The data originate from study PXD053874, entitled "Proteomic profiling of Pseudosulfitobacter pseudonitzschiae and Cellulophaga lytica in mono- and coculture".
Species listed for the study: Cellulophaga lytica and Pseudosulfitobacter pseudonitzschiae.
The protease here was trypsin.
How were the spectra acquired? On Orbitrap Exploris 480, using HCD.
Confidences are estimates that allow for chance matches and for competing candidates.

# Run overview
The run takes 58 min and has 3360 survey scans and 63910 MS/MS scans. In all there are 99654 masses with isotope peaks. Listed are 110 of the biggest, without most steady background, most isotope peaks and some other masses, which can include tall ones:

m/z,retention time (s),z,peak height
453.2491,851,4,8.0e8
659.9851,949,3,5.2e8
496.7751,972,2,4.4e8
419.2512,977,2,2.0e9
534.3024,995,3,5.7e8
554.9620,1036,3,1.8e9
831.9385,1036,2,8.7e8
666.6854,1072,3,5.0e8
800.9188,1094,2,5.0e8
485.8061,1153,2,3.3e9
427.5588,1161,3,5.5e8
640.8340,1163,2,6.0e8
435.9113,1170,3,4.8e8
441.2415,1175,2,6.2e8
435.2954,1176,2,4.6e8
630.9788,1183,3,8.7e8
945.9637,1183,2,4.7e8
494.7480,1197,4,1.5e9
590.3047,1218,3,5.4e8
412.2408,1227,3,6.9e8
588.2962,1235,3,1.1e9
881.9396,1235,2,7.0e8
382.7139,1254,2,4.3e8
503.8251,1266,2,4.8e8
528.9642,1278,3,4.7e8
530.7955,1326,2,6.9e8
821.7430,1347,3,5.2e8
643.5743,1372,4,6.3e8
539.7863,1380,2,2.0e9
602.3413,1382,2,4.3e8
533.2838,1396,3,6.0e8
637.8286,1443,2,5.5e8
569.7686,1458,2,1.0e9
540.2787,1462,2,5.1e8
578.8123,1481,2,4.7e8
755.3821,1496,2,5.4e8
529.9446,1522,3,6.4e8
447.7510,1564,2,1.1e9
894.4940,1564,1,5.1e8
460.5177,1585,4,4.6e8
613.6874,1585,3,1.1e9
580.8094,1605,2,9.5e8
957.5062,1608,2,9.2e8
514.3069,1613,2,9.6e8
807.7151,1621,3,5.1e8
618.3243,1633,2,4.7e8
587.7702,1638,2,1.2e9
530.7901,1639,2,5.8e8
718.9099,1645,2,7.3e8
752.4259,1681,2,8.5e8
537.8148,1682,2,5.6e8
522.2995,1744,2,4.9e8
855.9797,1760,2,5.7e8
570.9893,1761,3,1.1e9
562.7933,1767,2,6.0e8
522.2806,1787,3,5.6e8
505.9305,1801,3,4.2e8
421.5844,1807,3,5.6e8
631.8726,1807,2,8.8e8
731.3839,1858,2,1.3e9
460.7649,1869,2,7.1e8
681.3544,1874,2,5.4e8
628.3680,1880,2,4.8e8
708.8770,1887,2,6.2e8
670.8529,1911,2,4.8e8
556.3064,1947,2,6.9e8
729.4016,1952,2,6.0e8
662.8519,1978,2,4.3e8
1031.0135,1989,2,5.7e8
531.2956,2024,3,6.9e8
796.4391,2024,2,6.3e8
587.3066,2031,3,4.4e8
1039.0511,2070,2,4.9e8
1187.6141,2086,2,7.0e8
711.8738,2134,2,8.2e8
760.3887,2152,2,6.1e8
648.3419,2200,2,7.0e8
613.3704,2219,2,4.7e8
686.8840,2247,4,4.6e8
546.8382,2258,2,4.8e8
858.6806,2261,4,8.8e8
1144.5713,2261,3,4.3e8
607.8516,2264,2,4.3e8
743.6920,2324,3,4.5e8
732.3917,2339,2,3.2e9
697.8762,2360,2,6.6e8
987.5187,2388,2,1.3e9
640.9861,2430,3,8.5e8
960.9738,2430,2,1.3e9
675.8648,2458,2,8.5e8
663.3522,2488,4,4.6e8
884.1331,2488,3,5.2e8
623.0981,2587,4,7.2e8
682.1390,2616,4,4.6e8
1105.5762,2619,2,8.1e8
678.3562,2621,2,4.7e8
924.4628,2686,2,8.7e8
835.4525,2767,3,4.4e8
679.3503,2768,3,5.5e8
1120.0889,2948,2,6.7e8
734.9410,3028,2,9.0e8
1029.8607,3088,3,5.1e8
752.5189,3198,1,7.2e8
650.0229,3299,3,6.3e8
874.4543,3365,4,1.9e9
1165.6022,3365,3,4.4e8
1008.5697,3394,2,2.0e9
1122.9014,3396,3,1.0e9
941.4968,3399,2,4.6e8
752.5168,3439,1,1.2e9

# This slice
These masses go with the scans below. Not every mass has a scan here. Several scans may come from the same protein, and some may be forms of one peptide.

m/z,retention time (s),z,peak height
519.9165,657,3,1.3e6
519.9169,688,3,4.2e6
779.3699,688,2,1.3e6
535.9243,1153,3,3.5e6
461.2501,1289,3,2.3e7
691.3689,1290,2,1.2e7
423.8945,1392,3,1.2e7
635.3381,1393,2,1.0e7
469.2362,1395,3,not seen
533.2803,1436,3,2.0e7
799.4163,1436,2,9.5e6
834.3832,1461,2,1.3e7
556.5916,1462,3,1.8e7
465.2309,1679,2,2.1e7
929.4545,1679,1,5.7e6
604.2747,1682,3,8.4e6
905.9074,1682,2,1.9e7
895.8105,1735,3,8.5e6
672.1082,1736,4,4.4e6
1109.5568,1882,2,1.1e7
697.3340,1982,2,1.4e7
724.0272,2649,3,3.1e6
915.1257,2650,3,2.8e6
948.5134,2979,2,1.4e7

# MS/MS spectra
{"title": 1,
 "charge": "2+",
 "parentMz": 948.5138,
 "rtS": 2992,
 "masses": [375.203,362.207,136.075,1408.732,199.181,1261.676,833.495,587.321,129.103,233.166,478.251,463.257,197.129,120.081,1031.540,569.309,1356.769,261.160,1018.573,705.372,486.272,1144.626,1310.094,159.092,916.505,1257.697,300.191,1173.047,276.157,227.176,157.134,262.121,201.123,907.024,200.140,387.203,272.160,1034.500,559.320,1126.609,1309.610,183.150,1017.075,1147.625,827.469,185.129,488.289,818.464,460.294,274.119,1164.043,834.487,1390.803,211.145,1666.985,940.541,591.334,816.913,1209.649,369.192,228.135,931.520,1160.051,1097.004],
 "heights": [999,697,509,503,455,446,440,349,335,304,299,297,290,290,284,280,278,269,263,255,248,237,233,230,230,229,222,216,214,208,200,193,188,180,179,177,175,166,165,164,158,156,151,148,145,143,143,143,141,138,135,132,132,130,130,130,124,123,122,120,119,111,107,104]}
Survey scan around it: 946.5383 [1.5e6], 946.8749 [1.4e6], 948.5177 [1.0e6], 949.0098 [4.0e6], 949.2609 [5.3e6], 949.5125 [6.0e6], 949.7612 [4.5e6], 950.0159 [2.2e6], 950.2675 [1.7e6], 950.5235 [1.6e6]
Ranking:
#1 IFNLFNESLLNITTKE (prob. 0.99)
Source protein: Secreted dipeptidyl-peptidase IV family protein (Celly_0995, F0RE62)
Fragment matches: b3 at 375.203 | y12 at 1408.732 | y11 at 1261.676 | a2 at 233.166 | y4 at 478.251 | imm F at 120.081 | b2 at 261.160 | y9 at 1018.573 | y6 at 705.372 | y2 at 276.157 | y10 at 1147.625 | b4 at 488.289 | y7 at 818.464 | a4 at 460.294 | y5 at 591.334
Another precursor seems to contribute: ALSLANKELADTYNQQGYFPLVVLLDGDKNILEK, charge 4, m/z 949.01; its peaks: b2 at 185.129 | b3 at 272.160 | b8 at 827.469 | y9 at 1031.540 | b11 at 1126.609 | y10 at 1144.626 | y12 at 1356.769

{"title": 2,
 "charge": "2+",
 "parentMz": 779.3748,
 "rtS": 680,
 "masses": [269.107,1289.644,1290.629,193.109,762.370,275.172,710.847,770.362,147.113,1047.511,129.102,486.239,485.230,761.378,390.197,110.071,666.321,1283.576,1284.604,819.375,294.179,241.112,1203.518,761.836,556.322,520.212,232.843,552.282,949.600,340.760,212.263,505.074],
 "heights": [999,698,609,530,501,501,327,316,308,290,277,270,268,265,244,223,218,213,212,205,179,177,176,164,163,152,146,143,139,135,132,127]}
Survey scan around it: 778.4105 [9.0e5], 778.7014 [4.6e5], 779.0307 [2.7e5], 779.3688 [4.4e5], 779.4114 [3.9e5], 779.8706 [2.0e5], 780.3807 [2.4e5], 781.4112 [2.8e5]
Ranking:
#1 HMGGKDLSDQVDGAK (prob. 0.99)
Source protein: Secreted dipeptidyl-peptidase IV family protein (Celly_0995, F0RE62)
Fragment matches: b2 at 269.107 | y13 at 1289.644 | y3 at 275.172 | y14²⁺ at 710.847 | precursor-H2O²⁺ at 770.362 | y1 at 147.113 | y10 at 1047.511 | y1-H2O at 129.102 | y4 at 390.197 | imm H at 110.071 | b12 at 1283.576 | y8 at 819.375 | a2 at 241.112

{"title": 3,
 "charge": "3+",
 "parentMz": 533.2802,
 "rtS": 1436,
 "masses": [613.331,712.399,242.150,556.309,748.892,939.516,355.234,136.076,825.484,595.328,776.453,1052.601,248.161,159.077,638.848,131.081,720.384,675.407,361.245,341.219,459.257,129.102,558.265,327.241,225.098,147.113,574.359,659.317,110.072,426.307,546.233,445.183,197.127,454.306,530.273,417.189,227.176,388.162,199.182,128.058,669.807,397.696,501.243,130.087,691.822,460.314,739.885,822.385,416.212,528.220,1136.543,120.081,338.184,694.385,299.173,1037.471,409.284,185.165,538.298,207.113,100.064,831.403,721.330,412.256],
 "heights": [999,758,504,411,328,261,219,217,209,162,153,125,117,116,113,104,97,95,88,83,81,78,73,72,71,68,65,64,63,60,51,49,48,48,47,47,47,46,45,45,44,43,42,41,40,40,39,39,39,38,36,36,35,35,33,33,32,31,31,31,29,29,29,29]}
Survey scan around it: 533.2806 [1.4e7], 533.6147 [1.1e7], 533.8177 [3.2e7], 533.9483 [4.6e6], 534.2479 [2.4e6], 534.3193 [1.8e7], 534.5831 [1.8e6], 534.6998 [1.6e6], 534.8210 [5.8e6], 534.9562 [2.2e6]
Ranking:
#1 TGYSHLYTTNVLTK (prob. 0.99)
Source protein: Secreted dipeptidyl-peptidase IV family protein (Celly_0995, F0RE62)
Fragment matches: y13²⁺ at 748.892 | y8 at 939.516 | imm Y at 136.076 | y10²⁺ at 595.328 | y7 at 776.453 | y9 at 1052.601 | y2 at 248.161 | b2 at 159.077 | y11²⁺ at 638.848 | a2 at 131.081 | y12²⁺ at 720.384 | y6 at 675.407 | y3 at 361.245 | y1-H2O at 129.102 | y1 at 147.113 | y5 at 574.359 | b6 at 659.317 | imm H at 110.072 | b5 at 546.233 | int GYSH at 445.183 | int YSH at 388.162 | int YSHL at 501.243 | y1-NH3 at 130.087 | y4 at 460.314 | y13-H2O²⁺ at 739.885 | b7 at 822.385 | int TTNV at 416.212 | b5-H2O at 528.220 | int SHL at 338.184
Another precursor seems to contribute: GALLVGPPGTGK, charge 2, m/z 533.82; its peaks: b3 at 242.150 | b4 at 355.234 | b5 at 454.306 | y5 at 459.257 | y6 at 556.309 | y7 at 613.331 | y8 at 712.399 | y9 at 825.484

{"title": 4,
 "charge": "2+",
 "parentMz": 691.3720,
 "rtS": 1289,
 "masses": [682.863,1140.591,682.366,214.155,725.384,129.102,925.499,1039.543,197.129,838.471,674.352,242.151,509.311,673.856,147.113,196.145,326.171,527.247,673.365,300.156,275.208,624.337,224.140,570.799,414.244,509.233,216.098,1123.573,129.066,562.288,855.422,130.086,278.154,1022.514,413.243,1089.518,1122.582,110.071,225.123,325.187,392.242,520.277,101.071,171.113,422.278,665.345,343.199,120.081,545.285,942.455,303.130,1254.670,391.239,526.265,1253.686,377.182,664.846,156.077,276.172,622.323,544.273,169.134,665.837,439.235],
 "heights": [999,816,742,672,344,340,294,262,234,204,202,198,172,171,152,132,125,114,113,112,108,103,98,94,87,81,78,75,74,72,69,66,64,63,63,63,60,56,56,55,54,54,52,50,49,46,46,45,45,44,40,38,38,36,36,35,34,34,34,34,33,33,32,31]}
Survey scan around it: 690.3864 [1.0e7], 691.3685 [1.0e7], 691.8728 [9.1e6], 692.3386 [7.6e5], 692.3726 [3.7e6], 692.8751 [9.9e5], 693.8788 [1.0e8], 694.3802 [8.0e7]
Ranking:
#1 QITNSLTDSFKK (prob. 0.99)
Source protein: Secreted dipeptidyl-peptidase IV family protein (Celly_0995, F0RE62)
Fragment matches: precursor-NH3²⁺ at 682.863 | y10 at 1140.591 | precursor-H2O²⁺ at 682.366 | a2 at 214.155 | y6 at 725.384 | y1-H2O at 129.102 | y8 at 925.499 | y9 at 1039.543 | y7 at 838.471 | b2 at 242.151 | y4 at 509.311 | y1 at 147.113 | b3-NH3 at 326.171 | b5-NH3 at 527.247 | y2 at 275.208 | y5 at 624.337 | b2-H2O at 224.140 | y10²⁺ at 570.799 | int TN at 216.098 | y10-NH3 at 1123.573 | y10-NH3²⁺ at 562.288 | b8-H2O at 855.422 | y1-NH3 at 130.086 | y9-NH3 at 1022.514 | b10-H2O at 1089.518 | y10-H2O at 1122.582 | b2-NH3 at 225.123 | b3-H2O at 325.187 | y9²⁺ at 520.277 | a1 at 101.071 | y3 at 422.278 | b3 at 343.199 | imm F at 120.081 | b9-H2O at 942.455 | int TNS at 303.130 | b5-H2O at 526.265 | y11 at 1253.686 | int FK at 276.172 | b5 at 544.273 | b4-H2O at 439.235

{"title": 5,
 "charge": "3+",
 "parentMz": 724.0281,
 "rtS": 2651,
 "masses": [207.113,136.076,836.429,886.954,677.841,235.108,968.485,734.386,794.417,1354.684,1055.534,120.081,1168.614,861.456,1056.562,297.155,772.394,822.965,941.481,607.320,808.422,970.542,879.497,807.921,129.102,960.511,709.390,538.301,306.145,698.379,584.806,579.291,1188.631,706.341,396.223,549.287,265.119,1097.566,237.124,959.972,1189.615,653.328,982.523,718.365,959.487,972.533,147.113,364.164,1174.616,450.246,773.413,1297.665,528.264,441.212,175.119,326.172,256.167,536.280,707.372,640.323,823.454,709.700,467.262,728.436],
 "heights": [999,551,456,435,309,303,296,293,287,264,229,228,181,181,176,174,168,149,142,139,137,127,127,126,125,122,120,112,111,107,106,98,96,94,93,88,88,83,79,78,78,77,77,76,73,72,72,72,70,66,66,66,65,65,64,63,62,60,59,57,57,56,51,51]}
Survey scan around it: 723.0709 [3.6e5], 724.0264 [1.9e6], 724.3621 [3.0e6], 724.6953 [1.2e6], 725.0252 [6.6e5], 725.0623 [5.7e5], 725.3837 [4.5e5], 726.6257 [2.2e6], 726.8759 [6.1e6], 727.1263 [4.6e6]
Ranking:
#1 SFYTGFLGELNFSKEQFR (prob. 0.99)
Source protein: Chorismate binding domain-containing protein (Celly_2685, F0RAD9)
Fragment matches: a2 at 207.113 | imm Y at 136.076 | y14²⁺ at 836.429 | y15²⁺ at 886.954 | y11²⁺ at 677.841 | b2 at 235.108 | y16²⁺ at 968.485 | y12²⁺ at 734.386 | y6 at 794.417 | y11 at 1354.684 | y8 at 1055.534 | imm F at 120.081 | y9 at 1168.614 | y7 at 941.481 | y13²⁺ isotope at 808.422 | y13²⁺ at 807.921 | int TGF at 306.145 | y9²⁺ at 584.806 | y4 at 579.291 | int YT at 265.119 | int YT-CO at 237.124 | y16-NH3²⁺ at 959.972 | y16-H2O²⁺ at 959.487 | y3 at 450.246 | y10 at 1297.665 | y8²⁺ at 528.264 | y1 at 175.119 | y10-H2O²⁺ at 640.323

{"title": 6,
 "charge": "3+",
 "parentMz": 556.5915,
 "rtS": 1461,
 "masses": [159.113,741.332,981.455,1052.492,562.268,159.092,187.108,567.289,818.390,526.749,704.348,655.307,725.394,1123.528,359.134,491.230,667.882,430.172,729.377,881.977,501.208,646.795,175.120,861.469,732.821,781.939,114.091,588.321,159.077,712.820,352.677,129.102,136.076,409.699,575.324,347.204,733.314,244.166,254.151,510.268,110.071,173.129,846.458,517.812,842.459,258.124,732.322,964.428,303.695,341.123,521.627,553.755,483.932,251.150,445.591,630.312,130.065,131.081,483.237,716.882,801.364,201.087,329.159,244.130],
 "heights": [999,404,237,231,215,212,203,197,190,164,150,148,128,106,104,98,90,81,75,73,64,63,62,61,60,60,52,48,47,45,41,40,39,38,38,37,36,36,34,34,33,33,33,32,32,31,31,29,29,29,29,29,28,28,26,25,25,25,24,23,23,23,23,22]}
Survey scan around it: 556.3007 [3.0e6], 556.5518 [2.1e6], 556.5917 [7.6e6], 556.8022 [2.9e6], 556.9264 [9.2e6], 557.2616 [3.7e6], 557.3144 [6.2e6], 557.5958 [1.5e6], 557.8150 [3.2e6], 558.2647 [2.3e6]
Ranking:
#1 SVGDWAAYNHGYTAR (prob. 0.99)
Source protein: Secreted dipeptidyl-peptidase IV family protein (Celly_0995, F0RE62)
Fragment matches: a2 at 159.113 | y13²⁺ at 741.332 | y8 at 981.455 | y9 at 1052.492 | y10²⁺ at 562.268 | imm W at 159.092 | b2 at 187.108 | y5 at 567.289 | y7 at 818.390 | y9²⁺ at 526.749 | y6 at 704.348 | y11²⁺ at 655.307 | y10 at 1123.528 | int GDW at 359.134 | y8²⁺ at 491.230 | int GDWA at 430.172 | y11-NH3²⁺ at 646.795 | y1 at 175.120 | y13-NH3²⁺ at 732.821 | y12²⁺ at 712.820 | y6²⁺ at 352.677 | imm Y at 136.076 | y7²⁺ at 409.699 | y3 at 347.204 | y4 at 510.268 | imm H at 110.071 | int WA at 258.124 | y13-H2O²⁺ at 732.322 | y10-NH3²⁺ at 553.755 | y7-NH3 at 801.364 | int WAA at 329.159 | b3 at 244.130

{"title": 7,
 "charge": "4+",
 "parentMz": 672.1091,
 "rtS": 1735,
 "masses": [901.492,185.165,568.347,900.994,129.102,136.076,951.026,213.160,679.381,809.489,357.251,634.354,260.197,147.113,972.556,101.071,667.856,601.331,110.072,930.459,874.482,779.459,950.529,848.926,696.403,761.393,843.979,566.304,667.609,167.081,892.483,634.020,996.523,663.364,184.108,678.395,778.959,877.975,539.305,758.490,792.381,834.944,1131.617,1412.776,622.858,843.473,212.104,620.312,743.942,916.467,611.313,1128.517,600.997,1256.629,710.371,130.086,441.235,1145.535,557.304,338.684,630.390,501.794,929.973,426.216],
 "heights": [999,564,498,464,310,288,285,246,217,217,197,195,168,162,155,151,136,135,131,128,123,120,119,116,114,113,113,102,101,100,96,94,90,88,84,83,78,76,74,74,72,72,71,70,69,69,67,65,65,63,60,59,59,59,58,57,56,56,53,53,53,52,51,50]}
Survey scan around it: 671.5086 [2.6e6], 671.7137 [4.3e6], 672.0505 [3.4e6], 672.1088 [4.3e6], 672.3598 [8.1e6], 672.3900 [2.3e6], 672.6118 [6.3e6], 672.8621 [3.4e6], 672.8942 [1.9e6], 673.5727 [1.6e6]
Ranking:
#1 QMAILHSYSNKPTELYIQPNPIK (prob. 0.99)
Source protein: Secreted dipeptidyl-peptidase IV family protein (Celly_0995, F0RE62)
Fragment matches: y5 at 568.347 | y1-H2O at 129.102 | imm Y at 136.076 | y6-NH3 at 679.381 | y7 at 809.489 | y3 at 357.251 | y2 at 260.197 | y1 at 147.113 | y8 at 972.556 | a1 at 101.071 | precursor-NH3⁴⁺ at 667.856 | imm H at 110.072 | b16-NH3²⁺ at 930.459 | b15-NH3²⁺ at 848.926 | y6 at 696.403 | precursor-H2O⁴⁺ at 667.609 | y17²⁺ at 996.523 | b5-H2O at 539.305 | b14-NH3²⁺ at 792.381 | y12 at 1412.776 | b10-NH3 at 1128.517 | y18³⁺ at 710.371 | y1-NH3 at 130.086 | int PTEL at 441.235 | b10 at 1145.535 | b5 at 557.304 | b6-H2O²⁺ at 338.684 | b4-H2O at 426.216

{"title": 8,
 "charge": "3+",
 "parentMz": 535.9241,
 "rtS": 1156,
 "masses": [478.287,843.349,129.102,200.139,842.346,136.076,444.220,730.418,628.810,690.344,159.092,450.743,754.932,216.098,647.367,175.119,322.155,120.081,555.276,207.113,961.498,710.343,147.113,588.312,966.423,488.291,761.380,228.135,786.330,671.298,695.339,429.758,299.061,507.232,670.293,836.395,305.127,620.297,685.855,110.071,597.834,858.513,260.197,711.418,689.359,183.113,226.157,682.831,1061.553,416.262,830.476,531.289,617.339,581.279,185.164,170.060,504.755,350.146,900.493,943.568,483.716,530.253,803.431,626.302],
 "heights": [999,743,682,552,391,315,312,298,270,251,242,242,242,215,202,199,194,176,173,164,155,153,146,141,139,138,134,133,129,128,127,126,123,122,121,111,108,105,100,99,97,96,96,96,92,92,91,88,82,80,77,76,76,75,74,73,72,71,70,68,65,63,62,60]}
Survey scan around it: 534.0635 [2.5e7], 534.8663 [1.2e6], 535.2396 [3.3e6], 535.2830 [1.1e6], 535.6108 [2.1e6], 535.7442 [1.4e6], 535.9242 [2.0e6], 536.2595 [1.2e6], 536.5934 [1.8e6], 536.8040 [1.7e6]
Ranking:
#1 WYFTANKNHPGDR (prob. 0.99)
Source protein: Secreted dipeptidyl-peptidase IV family protein (Celly_0995, F0RE62)
Fragment matches: imm Y at 136.076 | y4 at 444.220 | y11²⁺ at 628.810 | imm W at 159.092 | y1 at 175.119 | a2 at 322.155 | imm F at 120.081 | y10²⁺ at 555.276 | y12²⁺ at 710.343 | y11-NH3²⁺ at 620.297 | imm H at 110.071 | y5 at 581.279 | y9²⁺ at 504.755 | b2 at 350.146 | precursor-NH3³⁺ at 530.253

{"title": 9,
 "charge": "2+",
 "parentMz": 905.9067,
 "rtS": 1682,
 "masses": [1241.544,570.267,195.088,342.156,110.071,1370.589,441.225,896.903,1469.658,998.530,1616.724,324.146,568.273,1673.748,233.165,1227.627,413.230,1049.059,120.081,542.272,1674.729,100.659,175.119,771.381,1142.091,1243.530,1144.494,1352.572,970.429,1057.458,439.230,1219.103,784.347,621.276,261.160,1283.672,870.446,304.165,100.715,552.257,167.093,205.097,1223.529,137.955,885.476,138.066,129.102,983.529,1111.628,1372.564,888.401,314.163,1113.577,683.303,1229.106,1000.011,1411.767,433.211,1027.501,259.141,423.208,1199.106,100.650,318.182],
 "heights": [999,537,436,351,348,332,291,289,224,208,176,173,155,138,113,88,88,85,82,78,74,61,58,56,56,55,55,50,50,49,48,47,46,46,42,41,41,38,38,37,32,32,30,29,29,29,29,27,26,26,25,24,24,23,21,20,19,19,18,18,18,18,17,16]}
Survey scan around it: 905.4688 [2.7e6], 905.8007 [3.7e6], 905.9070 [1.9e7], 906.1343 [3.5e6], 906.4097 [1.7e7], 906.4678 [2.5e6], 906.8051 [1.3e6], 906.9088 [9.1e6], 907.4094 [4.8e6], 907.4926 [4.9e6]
Ranking:
#1 HGFVEPSSWTN(deam)EYTR (prob. 0.99)
Source protein: Secreted dipeptidyl-peptidase IV family protein (Celly_0995, F0RE62)
Fragment matches: y10 at 1241.544 | b5 at 570.267 | b2 at 195.088 | b3 at 342.156 | imm H at 110.071 | y11 at 1370.589 | b4 at 441.225 | precursor-H2O²⁺ at 896.903 | y12 at 1469.658 | y13 at 1616.724 | b3-H2O at 324.146 | y4 at 568.273 | y14 at 1673.748 | a4 at 413.230 | imm F at 120.081 | a5 at 542.272 | y1 at 175.119 | b11 at 1243.530 | y9 at 1144.494 | y11-H2O at 1352.572 | y7 at 970.429 | y8 at 1057.458 | y3 at 439.230 | y6 at 784.347 | y10²⁺ at 621.276 | int GFV at 304.165 | b5-H2O at 552.257 | a2 at 167.093 | int GF at 205.097 | y10-H2O at 1223.529 | a3 at 314.163 | y5 at 683.303 | int GFVE at 433.211 | y2-NH3 at 259.141

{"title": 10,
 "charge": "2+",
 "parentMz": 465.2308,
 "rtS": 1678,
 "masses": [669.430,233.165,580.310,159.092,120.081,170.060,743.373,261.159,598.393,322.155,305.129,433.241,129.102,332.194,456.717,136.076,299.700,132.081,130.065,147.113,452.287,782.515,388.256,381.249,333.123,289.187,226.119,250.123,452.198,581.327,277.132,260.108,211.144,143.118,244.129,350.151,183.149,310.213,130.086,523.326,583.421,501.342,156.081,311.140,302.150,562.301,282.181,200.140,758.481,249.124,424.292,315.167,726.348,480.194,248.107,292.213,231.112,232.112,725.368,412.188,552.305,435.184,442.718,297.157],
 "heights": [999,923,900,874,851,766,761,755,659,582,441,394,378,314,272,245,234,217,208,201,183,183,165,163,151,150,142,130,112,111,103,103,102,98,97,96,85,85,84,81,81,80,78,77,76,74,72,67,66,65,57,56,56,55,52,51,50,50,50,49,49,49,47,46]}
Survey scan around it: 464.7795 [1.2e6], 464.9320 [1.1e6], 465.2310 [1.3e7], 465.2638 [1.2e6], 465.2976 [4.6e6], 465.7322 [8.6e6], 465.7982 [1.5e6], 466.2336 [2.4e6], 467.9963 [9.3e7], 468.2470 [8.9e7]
Ranking:
#1 WYFTANK (prob. 0.99)
Source protein: Secreted dipeptidyl-peptidase IV family protein (Celly_0995, F0RE62)
Fragment matches: y5 at 580.310 | imm W at 159.092 | imm F at 120.081 | y6 at 743.373 | y2 at 261.159 | a2 at 322.155 | y4 at 433.241 | y1-H2O at 129.102 | y3 at 332.194 | precursor-NH3²⁺ at 456.717 | imm Y at 136.076 | y1 at 147.113 | y2-NH3 at 244.129 | b2 at 350.151 | y1-NH3 at 130.086 | int YF at 311.140 | y5-H2O at 562.301 | int FT at 249.124 | y3-NH3 at 315.167 | y6-NH3 at 726.348 | int FT-H2O at 231.112 | y6-H2O at 725.368 | int YFT at 412.188
Another precursor seems to contribute: FLAPIVAAK, charge 2, m/z 465.30; its peaks: y3 at 289.187 | y4 at 388.256 | y5 at 501.342 | y6 at 598.393 | y7 at 669.430 | y8 at 782.515

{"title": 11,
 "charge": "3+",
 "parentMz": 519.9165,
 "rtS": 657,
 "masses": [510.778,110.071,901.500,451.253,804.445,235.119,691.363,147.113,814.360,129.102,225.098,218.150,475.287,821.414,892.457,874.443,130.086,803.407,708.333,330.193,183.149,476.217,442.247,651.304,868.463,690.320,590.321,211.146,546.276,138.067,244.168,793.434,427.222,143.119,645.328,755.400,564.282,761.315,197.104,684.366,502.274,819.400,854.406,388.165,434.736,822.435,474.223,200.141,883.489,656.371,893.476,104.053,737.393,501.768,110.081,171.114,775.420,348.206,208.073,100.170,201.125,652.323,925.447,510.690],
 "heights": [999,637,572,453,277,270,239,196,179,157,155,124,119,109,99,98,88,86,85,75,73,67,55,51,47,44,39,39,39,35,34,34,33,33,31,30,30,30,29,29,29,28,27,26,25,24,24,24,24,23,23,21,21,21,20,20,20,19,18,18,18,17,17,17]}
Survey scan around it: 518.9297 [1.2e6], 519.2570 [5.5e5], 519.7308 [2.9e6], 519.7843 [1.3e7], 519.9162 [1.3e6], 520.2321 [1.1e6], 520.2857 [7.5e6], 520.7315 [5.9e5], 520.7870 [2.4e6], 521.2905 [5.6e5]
Ranking:
#1 HMGGKDLSDQVDGAK (prob. 0.90)
Source protein: Secreted dipeptidyl-peptidase IV family protein (Celly_0995, F0RE62)
Fragment matches: imm H at 110.071 | y1 at 147.113 | y1-H2O at 129.102 | y2 at 218.150 | y1-NH3 at 130.086 | y13²⁺ at 645.328 | y8 at 819.400 | y2-H2O at 200.141 | imm M at 104.053 | y2-NH3 at 201.125
Another precursor seems to contribute: HPLTDSGLAK, charge 2, m/z 519.78; its peaks: b2 at 235.119 | y5 at 475.287 | b5 at 564.282 | y7 at 691.363 | b7 at 708.333 | y8 at 804.445 | b8 at 821.414 | b9 at 892.457 | y9 at 901.500

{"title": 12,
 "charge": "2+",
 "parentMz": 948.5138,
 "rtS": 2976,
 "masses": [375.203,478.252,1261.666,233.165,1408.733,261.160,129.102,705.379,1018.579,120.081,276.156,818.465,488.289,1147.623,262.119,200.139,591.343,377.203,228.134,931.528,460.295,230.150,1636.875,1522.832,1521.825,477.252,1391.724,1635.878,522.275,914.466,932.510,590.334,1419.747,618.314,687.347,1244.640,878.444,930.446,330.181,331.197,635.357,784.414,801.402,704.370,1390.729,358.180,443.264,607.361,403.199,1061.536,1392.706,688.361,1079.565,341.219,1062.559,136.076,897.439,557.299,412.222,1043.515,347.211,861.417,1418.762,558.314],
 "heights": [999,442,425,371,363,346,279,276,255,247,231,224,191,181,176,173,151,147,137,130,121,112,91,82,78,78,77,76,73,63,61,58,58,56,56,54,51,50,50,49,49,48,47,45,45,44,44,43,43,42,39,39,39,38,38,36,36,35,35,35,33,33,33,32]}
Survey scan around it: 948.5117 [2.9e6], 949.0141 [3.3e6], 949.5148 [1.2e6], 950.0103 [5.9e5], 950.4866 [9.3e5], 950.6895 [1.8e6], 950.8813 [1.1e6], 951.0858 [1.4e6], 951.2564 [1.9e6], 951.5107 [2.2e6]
Same precursor as scan 1 and at about the same time. Shared peaks include scan 1's y4, y5, y6, y7, y9, y10, y11 and y12.
Ranking:
#1 IFNLFNESLLNITTKE (prob. 0.99)
Source protein: Secreted dipeptidyl-peptidase IV family protein (Celly_0995, F0RE62)
Fragment matches: b3 at 375.203 | y4 at 478.252 | y11 at 1261.666 | a2 at 233.165 | y12 at 1408.733 | b2 at 261.160 | y6 at 705.379 | y9 at 1018.579 | imm F at 120.081 | y2 at 276.156 | y7 at 818.465 | b4 at 488.289 | y10 at 1147.623 | int FN at 262.119 | int NL-CO at 200.139 | y5 at 591.343 | y3 at 377.203 | int NL at 228.134 | a4 at 460.295 | int TK at 230.150 | y14 isotope at 1636.875 | y13 isotope at 1522.832 | y13 at 1521.825 | y12-NH3 at 1391.724 | y14 at 1635.878 | int FNLF at 522.275 | y11-NH3 at 1244.640 | b7 at 878.444 | int TTK at 331.197 | b5 at 635.357 | y12-H2O at 1390.729 | b3-NH3 at 358.180 | a5 at 607.361 | b9-NH3 at 1061.536 | y6-NH3 at 688.361 | int LLN at 341.219 | a3 at 347.211 | b7-NH3 at 861.417 | b12 at 1418.762

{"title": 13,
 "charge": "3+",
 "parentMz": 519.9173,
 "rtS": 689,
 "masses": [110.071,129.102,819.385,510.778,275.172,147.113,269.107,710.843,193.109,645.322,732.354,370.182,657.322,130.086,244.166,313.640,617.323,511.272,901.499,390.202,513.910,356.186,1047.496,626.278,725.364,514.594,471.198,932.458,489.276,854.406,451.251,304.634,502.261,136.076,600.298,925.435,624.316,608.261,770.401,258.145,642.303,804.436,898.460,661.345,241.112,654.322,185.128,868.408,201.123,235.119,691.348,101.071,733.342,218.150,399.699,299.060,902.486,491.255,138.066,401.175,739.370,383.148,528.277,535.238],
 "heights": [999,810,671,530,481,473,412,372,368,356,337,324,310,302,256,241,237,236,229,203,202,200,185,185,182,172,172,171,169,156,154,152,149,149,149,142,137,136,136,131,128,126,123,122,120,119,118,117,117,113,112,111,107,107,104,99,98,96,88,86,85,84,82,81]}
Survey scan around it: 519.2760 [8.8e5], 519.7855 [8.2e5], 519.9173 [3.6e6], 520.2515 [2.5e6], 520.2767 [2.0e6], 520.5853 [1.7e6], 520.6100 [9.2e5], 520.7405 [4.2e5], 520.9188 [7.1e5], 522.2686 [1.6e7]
Same precursor as scan 11. The peaks in common include that scan's y1, y2, y8 and y13²⁺.
Ranking:
#1 HMGGKDLSDQVDGAK (prob. 0.99)
Source protein: Secreted dipeptidyl-peptidase IV family protein (Celly_0995, F0RE62)
Fragment matches: imm H at 110.071 | y1-H2O at 129.102 | y8 at 819.385 | y3 at 275.172 | y1 at 147.113 | b2 at 269.107 | y14²⁺ at 710.843 | y13²⁺ at 645.322 | y7 at 732.354 | b7²⁺ at 370.182 | y1-NH3 at 130.086 | b6²⁺ at 313.640 | y6 at 617.323 | y4 at 390.202 | precursor-H2O³⁺ at 513.910 | y10 at 1047.496 | b6 at 626.278 | y9 at 932.458 | b6-H2O²⁺ at 304.634 | y6-NH3 at 600.298 | b6-H2O at 608.261 | y3-NH3 at 258.145 | a2 at 241.112 | y2-NH3 at 201.123 | imm Q at 101.071 | y2 at 218.150 | b4 at 383.148 | b10²⁺ at 535.238
Another precursor seems to contribute: RLEEELQKQEEK, charge 3, m/z 520.27; its peaks: b4 at 528.277 | b5 at 657.322 | b6 at 770.401 | b7 at 898.460

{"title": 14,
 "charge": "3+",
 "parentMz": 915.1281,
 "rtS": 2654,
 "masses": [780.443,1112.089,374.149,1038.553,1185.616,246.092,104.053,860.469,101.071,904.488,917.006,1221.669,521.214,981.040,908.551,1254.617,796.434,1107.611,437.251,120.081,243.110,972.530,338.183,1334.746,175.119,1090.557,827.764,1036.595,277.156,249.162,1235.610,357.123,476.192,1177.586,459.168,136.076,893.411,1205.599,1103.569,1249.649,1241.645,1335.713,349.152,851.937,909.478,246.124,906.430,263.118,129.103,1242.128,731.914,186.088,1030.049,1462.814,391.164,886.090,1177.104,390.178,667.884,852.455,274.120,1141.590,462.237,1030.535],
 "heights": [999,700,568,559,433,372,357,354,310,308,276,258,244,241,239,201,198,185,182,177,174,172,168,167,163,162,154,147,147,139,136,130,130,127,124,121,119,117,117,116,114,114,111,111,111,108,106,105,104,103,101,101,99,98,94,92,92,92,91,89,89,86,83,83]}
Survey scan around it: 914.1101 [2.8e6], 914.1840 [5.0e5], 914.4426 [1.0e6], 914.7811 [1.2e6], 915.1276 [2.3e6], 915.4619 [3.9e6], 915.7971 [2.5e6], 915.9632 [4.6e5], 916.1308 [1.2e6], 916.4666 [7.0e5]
Ranking:
#1 MNQFFDQLQEQLNAQKPFVVYR (prob. 0.99)
Source protein: Chorismate binding domain-containing protein (Celly_2685, F0RAD9)
Fragment matches: y6 at 780.443 | y18²⁺ at 1112.089 | b3 at 374.149 | y17²⁺ at 1038.553 | y19²⁺ at 1185.616 | b2 at 246.092 | imm M at 104.053 | y14²⁺ at 860.469 | imm Q at 101.071 | y15²⁺ at 917.006 | y10 at 1221.669 | b4 at 521.214 | y16²⁺ at 981.040 | y13²⁺ at 796.434 | y3 at 437.251 | imm F at 120.081 | int NQ at 243.110 | y16-NH3²⁺ at 972.530 | y2 at 338.183 | y11 at 1334.746 | y1 at 175.119 | y8 at 1036.595 | b3-NH3 at 357.123 | imm Y at 136.076 | y18-NH3²⁺ at 1103.569 | y20²⁺ at 1249.649 | y12²⁺ at 731.914 | int NA at 186.088 | y12 at 1462.814 | int FDQ at 391.164 | y19-NH3²⁺ at 1177.104 | int NQF at 390.178 | y11²⁺ at 667.884

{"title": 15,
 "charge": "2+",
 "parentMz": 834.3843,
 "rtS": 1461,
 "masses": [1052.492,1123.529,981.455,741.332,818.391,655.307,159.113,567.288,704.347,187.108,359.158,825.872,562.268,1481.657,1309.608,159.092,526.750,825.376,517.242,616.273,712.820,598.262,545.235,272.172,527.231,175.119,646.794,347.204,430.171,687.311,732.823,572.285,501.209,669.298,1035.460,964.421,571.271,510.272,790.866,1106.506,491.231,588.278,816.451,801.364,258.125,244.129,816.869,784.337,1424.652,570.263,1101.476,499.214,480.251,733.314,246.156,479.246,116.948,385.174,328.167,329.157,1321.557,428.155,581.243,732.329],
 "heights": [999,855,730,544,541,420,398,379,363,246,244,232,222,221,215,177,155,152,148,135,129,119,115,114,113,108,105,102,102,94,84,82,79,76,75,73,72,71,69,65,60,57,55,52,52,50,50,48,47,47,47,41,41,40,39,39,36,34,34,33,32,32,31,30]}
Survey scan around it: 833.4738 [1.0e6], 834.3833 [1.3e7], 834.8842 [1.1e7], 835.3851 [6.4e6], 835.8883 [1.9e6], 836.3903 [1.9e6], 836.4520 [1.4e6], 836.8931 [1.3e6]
The same neutral mass as scan 6, at another charge and at about the same time. The peaks in common include that scan's y8²⁺, y9, y9²⁺, y10, y10²⁺, y11²⁺, y12²⁺ and y13²⁺.
Ranking:
#1 SVGDWAAYNHGYTAR (prob. 0.99)
Source protein: Secreted dipeptidyl-peptidase IV family protein (Celly_0995, F0RE62)
Fragment matches: y9 at 1052.492 | y10 at 1123.529 | y8 at 981.455 | y13²⁺ at 741.332 | y7 at 818.391 | y11²⁺ at 655.307 | a2 at 159.113 | y5 at 567.288 | y6 at 704.347 | b2 at 187.108 | b4 at 359.158 | precursor-NH3²⁺ at 825.872 | y10²⁺ at 562.268 | y13 at 1481.657 | y11 at 1309.608 | imm W at 159.092 | y9²⁺ at 526.750 | precursor-H2O²⁺ at 825.376 | a5 at 517.242 | b6 at 616.273 | y12²⁺ at 712.820 | b6-H2O at 598.262 | b5 at 545.235 | y1 at 175.119 | y11-NH3²⁺ at 646.794 | y3 at 347.204 | int GDWA at 430.171 | b7 at 687.311 | y13-NH3²⁺ at 732.823 | b7-H2O at 669.298 | y9-NH3 at 1035.460 | b9 at 964.421 | y4 at 510.272 | y14²⁺ at 790.866 | y10-NH3 at 1106.506 | y8²⁺ at 491.231 | a6 at 588.278 | y7-NH3 at 801.364 | int WA at 258.125 | b3 at 244.129 | b10 at 1101.476 | y2 at 246.156 | b12 at 1321.557 | y13-H2O²⁺ at 732.329

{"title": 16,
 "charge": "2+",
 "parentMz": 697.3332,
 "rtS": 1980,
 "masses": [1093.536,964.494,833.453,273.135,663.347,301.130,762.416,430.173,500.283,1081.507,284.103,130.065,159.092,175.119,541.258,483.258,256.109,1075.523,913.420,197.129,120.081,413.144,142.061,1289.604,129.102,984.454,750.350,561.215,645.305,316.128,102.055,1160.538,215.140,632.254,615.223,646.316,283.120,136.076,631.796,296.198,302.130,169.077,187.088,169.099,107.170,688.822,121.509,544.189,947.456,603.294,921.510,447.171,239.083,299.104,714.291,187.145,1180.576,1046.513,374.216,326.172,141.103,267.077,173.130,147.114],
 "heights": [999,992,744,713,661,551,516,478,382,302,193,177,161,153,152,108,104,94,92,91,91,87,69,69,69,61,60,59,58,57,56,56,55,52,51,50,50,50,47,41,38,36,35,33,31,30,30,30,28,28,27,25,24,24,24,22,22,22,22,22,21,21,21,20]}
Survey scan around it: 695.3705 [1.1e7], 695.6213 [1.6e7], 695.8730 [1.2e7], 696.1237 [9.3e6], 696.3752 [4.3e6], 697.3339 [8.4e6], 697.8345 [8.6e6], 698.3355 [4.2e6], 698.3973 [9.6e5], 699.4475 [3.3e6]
Ranking:
#1 NWEMAVYPVER (prob. 0.99)
Source protein: Secreted dipeptidyl-peptidase IV family protein (Celly_0995, F0RE62)
Fragment matches: y9 at 1093.536 | y8 at 964.494 | y7 at 833.453 | a2 at 273.135 | y5 at 663.347 | b2 at 301.130 | y6 at 762.416 | b3 at 430.173 | y4 at 500.283 | b2-NH3 at 284.103 | imm W at 159.092 | y1 at 175.119 | y4-NH3 at 483.258 | y9-H2O at 1075.523 | int PV at 197.129 | b3-NH3 at 413.144 | b4 at 561.215 | int WE at 316.128 | imm E at 102.055 | b5 at 632.254 | b5-NH3 at 615.223 | y5-NH3 at 646.316 | b2-H2O at 283.120 | imm Y at 136.076 | y10-NH3²⁺ at 631.796 | precursor-NH3²⁺ at 688.822 | b4-NH3 at 544.189 | int WEM at 447.171 | b6-NH3 at 714.291 | int PVE at 326.172

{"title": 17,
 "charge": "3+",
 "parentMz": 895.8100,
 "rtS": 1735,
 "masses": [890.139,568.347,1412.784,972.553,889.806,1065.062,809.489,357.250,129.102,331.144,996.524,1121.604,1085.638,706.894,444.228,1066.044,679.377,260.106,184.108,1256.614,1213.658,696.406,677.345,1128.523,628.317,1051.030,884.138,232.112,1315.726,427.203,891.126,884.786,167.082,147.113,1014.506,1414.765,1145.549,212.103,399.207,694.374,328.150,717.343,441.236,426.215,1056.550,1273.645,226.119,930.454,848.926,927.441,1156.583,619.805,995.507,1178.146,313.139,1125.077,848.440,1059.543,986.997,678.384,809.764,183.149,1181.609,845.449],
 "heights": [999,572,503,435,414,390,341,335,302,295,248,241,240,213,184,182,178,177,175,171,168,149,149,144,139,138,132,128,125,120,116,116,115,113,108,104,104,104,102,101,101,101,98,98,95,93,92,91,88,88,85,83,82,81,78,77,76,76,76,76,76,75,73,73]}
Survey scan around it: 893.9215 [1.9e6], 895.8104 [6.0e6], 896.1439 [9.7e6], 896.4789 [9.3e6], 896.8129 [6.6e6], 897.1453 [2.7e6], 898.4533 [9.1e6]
The same neutral mass as scan 7, at another charge and at about the same time. Shared peaks include scan 7's y1, y3, y5, y6, y7, y8, y12 and y17²⁺.
Ranking:
#1 QMAILHSYSNKPTELYIQPNPIK (prob. 0.99)
Source protein: Secreted dipeptidyl-peptidase IV family protein (Celly_0995, F0RE62)
Fragment matches: precursor-NH3³⁺ at 890.139 | y5 at 568.347 | y12 at 1412.784 | y8 at 972.553 | precursor-H2O³⁺ at 889.806 | y18²⁺ at 1065.062 | y7 at 809.489 | y3 at 357.250 | y1-H2O at 129.102 | b3 at 331.144 | y17²⁺ at 996.524 | y19²⁺ at 1121.604 | y9 at 1085.638 | y12²⁺ at 706.894 | b4 at 444.228 | y6-NH3 at 679.377 | b2 at 260.106 | int PN-CO at 184.108 | b11-NH3 at 1256.614 | y21²⁺ at 1213.658 | y6 at 696.406 | b6-NH3 at 677.345 | b10-NH3 at 1128.523 | b11-H2O²⁺ at 628.317 | b18-NH3²⁺ at 1051.030 | a2 at 232.112 | y11 at 1315.726 | b4-NH3 at 427.203 | y1 at 147.113 | b10 at 1145.549 | int PN at 212.103 | b6 at 694.374 | int PTE at 328.150 | int PTEL at 441.236 | b4-H2O at 426.215 | y18-NH3²⁺ at 1056.550 | b11 at 1273.645 | int QP at 226.119 | b16-NH3²⁺ at 930.454 | b15-NH3²⁺ at 848.926 | b8-NH3 at 927.441 | b20-NH3²⁺ at 1156.583 | b17²⁺ at 995.507 | y20²⁺ at 1178.146 | b15-H2O²⁺ at 848.440 | b18²⁺ at 1059.543 | b17-NH3²⁺ at 986.997

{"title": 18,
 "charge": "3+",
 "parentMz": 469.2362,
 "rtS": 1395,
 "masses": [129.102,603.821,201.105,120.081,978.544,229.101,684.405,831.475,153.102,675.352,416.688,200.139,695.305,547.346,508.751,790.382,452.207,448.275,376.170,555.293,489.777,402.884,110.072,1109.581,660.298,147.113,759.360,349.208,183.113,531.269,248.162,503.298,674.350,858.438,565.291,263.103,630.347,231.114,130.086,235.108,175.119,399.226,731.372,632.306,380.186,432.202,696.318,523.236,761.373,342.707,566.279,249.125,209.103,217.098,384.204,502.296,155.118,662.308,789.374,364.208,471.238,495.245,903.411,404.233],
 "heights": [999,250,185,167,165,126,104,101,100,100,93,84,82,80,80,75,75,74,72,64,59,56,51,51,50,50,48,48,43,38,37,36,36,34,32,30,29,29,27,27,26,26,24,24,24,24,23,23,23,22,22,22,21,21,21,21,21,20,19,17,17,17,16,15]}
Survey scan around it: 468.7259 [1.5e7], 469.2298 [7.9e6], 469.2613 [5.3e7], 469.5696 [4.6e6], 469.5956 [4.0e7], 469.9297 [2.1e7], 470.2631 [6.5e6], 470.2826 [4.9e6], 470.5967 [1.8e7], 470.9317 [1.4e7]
Ranking:
#1 EFILAHENYNR (prob. 0.90)
Source protein: Chorismate binding domain-containing protein (Celly_2685, F0RAD9)
Fragment matches: imm F at 120.081 | y6²⁺ at 416.688 | y5 at 695.305 | y8²⁺ at 508.751 | y7²⁺ at 452.207 | imm H at 110.072 | y9²⁺ at 565.291 | y1 at 175.119 | a2 at 249.125 | y7 at 903.411
Another precursor seems to contribute: AKPMFFHVVTTK, charge 3, m/z 469.26; its peaks: y1 at 147.113 | b2 at 200.139 | y2 at 248.162 | y3 at 349.208 | y4 at 448.275 | y5 at 547.346 | y6 at 684.405 | y7 at 831.475 | y8 at 978.544 | y9 at 1109.581

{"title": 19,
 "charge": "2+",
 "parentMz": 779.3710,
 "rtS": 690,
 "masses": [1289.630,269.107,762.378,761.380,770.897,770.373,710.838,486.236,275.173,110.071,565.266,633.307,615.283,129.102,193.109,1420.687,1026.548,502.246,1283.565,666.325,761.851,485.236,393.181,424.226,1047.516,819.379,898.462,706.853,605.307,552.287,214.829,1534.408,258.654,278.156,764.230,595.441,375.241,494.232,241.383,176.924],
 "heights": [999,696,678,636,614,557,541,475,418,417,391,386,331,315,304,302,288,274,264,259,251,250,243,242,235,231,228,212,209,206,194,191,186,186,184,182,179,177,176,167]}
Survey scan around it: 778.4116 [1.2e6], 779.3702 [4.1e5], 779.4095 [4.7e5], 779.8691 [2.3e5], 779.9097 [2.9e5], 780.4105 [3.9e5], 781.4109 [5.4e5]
The same neutral mass as scan 13, at another charge and at about the same time. The peaks in common include scan 13's b2, y3, y8, y10 and y14²⁺.
Ranking:
#1 HMGGKDLSDQVDGAK (prob. 0.90)
Source protein: Secreted dipeptidyl-peptidase IV family protein (Celly_0995, F0RE62)
Fragment matches: y13 at 1289.630 | b2 at 269.107 | precursor-H2O²⁺ at 770.373 | y14²⁺ at 710.838 | y3 at 275.173 | imm H at 110.071 | y1-H2O at 129.102 | y14 at 1420.687 | b12 at 1283.565 | y10 at 1047.516 | y8 at 819.379

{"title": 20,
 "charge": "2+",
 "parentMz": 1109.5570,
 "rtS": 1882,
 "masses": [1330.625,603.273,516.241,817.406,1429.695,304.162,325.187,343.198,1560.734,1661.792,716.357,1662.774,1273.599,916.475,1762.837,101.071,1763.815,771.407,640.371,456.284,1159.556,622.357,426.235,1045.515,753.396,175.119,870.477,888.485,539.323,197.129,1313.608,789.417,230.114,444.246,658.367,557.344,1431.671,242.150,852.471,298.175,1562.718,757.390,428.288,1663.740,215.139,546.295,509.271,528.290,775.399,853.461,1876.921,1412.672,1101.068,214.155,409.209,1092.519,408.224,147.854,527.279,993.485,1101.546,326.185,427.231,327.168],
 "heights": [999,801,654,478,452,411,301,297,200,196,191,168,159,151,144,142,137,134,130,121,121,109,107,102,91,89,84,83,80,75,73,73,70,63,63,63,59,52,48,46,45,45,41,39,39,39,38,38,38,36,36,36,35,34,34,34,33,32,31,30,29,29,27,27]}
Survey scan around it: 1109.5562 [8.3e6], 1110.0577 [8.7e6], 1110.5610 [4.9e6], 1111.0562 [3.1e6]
Ranking:
#1 LTQLTTMVGNNEVTLSPDER (prob. 0.99)
Source protein: Secreted dipeptidyl-peptidase IV family protein (Celly_0995, F0RE62)
Fragment matches: y12 at 1330.625 | y5 at 603.273 | y4 at 516.241 | y7 at 817.406 | y13 at 1429.695 | y2 at 304.162 | b3-H2O at 325.187 | b3 at 343.198 | y14 at 1560.734 | y15 at 1661.792 | y6 at 716.357 | y11 at 1273.599 | y8 at 916.475 | y16 at 1762.837 | imm Q at 101.071 | b7-H2O at 771.407 | b6-H2O at 640.371 | b4 at 456.284 | y10 at 1159.556 | y9 at 1045.515 | y1 at 175.119 | b8-H2O at 870.477 | b8 at 888.485 | b5-H2O at 539.323 | b2-H2O at 197.129 | y12-NH3 at 1313.608 | b7 at 789.417 | int TQ at 230.114 | int TQLT at 444.246 | int QL at 242.150 | int LSP at 298.175 | a4 at 428.288 | b2 at 215.139 | y13-NH3 at 1412.672 | int QL-CO at 214.155 | y18-H2O²⁺ at 993.485

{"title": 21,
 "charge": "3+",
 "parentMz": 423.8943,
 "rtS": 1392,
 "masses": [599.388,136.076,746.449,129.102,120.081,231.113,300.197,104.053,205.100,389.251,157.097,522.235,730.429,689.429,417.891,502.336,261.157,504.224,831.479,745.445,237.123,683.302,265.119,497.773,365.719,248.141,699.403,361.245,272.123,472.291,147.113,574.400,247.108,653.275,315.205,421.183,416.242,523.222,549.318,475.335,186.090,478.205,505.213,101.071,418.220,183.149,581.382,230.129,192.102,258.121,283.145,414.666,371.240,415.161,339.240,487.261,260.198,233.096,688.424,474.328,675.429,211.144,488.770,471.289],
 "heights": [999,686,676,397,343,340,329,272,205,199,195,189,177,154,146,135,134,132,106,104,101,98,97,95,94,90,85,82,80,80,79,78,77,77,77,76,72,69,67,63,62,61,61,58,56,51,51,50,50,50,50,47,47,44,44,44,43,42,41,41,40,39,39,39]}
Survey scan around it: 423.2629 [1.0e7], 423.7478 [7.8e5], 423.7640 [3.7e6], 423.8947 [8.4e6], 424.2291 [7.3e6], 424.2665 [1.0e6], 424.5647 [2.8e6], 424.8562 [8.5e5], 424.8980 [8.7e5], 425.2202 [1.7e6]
Ranking:
#1 QFYTMPLKGGK (prob. 0.99)
Source protein: Secreted dipeptidyl-peptidase IV family protein (Celly_0995, F0RE62)
Fragment matches: y6 at 599.388 | imm Y at 136.076 | y1-H2O at 129.102 | imm F at 120.081 | y6²⁺ at 300.197 | imm M at 104.053 | int TM-CO at 205.100 | y4 at 389.251 | b4-H2O at 522.235 | y7 at 730.429 | precursor-H2O³⁺ at 417.891 | y5 at 502.336 | y3 at 261.157 | y8 at 831.479 | int YT-CO at 237.123 | int YT at 265.119 | y9²⁺ at 497.773 | y7²⁺ at 365.719 | a2 at 248.141 | y1 at 147.113 | int YT-H2O at 247.108 | b5-H2O at 653.275 | b3-H2O at 421.183 | y8²⁺ at 416.242 | b4-NH3 at 523.222 | a1 at 101.071 | precursor-NH3³⁺ at 418.220 | int PL-CO at 183.149 | b2-H2O at 258.121 | y4-H2O at 371.240 | int PLK at 339.240 | int TM at 233.096 | int PL at 211.144 | y9-H2O²⁺ at 488.770

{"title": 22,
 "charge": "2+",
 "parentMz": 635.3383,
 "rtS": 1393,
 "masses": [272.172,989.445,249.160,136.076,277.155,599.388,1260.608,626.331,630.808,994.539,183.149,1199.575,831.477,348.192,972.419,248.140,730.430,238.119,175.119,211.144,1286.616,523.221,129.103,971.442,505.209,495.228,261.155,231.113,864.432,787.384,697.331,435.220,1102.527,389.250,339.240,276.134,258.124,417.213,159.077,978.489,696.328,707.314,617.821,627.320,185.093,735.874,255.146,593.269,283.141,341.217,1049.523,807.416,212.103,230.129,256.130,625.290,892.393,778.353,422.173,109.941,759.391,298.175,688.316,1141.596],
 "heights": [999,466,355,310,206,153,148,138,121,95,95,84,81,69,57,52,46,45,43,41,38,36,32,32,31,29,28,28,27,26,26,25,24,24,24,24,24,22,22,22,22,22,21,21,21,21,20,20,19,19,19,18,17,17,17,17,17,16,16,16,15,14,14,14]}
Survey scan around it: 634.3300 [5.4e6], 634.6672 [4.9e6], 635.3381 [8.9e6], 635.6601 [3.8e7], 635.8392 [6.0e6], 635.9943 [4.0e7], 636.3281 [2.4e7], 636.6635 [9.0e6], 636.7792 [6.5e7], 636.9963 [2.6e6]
Same neutral mass as scan 21, in a different charge state and at about the same time. Shared peaks include that scan's y3, y4, y6, y7 and y8.
Ranking:
#1 QFYTMPLKGGK (prob. 0.99)
Source protein: Secreted dipeptidyl-peptidase IV family protein (Celly_0995, F0RE62)
Fragment matches: imm Y at 136.076 | y6 at 599.388 | precursor-H2O²⁺ at 626.331 | y9 at 994.539 | y8 at 831.477 | a2 at 248.140 | y7 at 730.430 | b4-NH3 at 523.221 | y1-H2O at 129.103 | y3 at 261.155 | y4 at 389.250 | int PLK at 339.240 | b2 at 276.134 | b2-H2O at 258.124 | b9-NH3 at 1049.523 | b3-NH3 at 422.173 | y10 at 1141.596
Another precursor seems to contribute: YLASPIPNANGPHVSDPR, charge 3, m/z 635.66; its peaks: y1 at 175.119 | y2 at 272.172 | b2 at 277.155 | b3 at 348.192 | b4 at 435.220 | y7 at 807.416 | y8 at 864.432 | y12 at 1260.608

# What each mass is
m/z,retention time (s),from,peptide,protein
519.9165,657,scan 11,HMGGKDLSDQVDGAK,Secreted dipeptidyl-peptidase IV family protein (F0RE62)
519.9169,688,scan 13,HMGGKDLSDQVDGAK,Secreted dipeptidyl-peptidase IV family protein (F0RE62)
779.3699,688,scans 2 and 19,HMGGKDLSDQVDGAK,Secreted dipeptidyl-peptidase IV family protein (F0RE62)
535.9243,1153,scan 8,WYFTANKNHPGDR,Secreted dipeptidyl-peptidase IV family protein (F0RE62)
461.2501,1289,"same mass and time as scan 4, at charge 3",QITNSLTDSFKK,Secreted dipeptidyl-peptidase IV family protein (F0RE62)
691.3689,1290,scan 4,QITNSLTDSFKK,Secreted dipeptidyl-peptidase IV family protein (F0RE62)
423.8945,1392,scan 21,QFYTMPLKGGK,Secreted dipeptidyl-peptidase IV family protein (F0RE62)
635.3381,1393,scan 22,QFYTMPLKGGK,Secreted dipeptidyl-peptidase IV family protein (F0RE62)
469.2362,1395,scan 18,EFILAHENYNR,Chorismate binding domain-containing protein (F0RAD9)
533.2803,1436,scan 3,TGYSHLYTTNVLTK,Secreted dipeptidyl-peptidase IV family protein (F0RE62)
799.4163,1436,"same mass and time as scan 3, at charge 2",TGYSHLYTTNVLTK,Secreted dipeptidyl-peptidase IV family protein (F0RE62)
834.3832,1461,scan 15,SVGDWAAYNHGYTAR,Secreted dipeptidyl-peptidase IV family protein (F0RE62)
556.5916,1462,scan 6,SVGDWAAYNHGYTAR,Secreted dipeptidyl-peptidase IV family protein (F0RE62)
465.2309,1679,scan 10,WYFTANK,Secreted dipeptidyl-peptidase IV family protein (F0RE62)
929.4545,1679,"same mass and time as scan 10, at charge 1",WYFTANK,Secreted dipeptidyl-peptidase IV family protein (F0RE62)
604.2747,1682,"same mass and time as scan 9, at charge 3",HGFVEPSSWTN(deam)EYTR,Secreted dipeptidyl-peptidase IV family protein (F0RE62)
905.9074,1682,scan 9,HGFVEPSSWTN(deam)EYTR,Secreted dipeptidyl-peptidase IV family protein (F0RE62)
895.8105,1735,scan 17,QMAILHSYSNKPTELYIQPNPIK,Secreted dipeptidyl-peptidase IV family protein (F0RE62)
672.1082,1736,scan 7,QMAILHSYSNKPTELYIQPNPIK,Secreted dipeptidyl-peptidase IV family protein (F0RE62)
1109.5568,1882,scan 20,LTQLTTMVGNNEVTLSPDER,Secreted dipeptidyl-peptidase IV family protein (F0RE62)
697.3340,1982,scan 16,NWEMAVYPVER,Secreted dipeptidyl-peptidase IV family protein (F0RE62)
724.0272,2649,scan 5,SFYTGFLGELNFSKEQFR,Chorismate binding domain-containing protein (F0RAD9)
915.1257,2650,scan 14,MNQFFDQLQEQLNAQKPFVVYR,Chorismate binding domain-containing protein (F0RAD9)
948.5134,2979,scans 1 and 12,IFNLFNESLLNITTKE,Secreted dipeptidyl-peptidase IV family protein (F0RE62)

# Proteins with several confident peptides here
- Scans 1, 2, 3, 4, 6, 7, 8, 9, 10, 11, 12, 13, 15, 16, 17, 19, 20, 21 and 22: 12 peptides of Secreted dipeptidyl-peptidase IV family protein (Celly_0995, F0RE62). These scans cover residues 402-415, 439-505, 514-525, 619-633, 677-691 and 749-790 of its 790 residues.
- Scans 5, 14 and 18: 3 peptides of Chorismate binding domain-containing protein (Celly_2685, F0RAD9). These scans cover residues 1-22 and 272-300 of its 369 residues.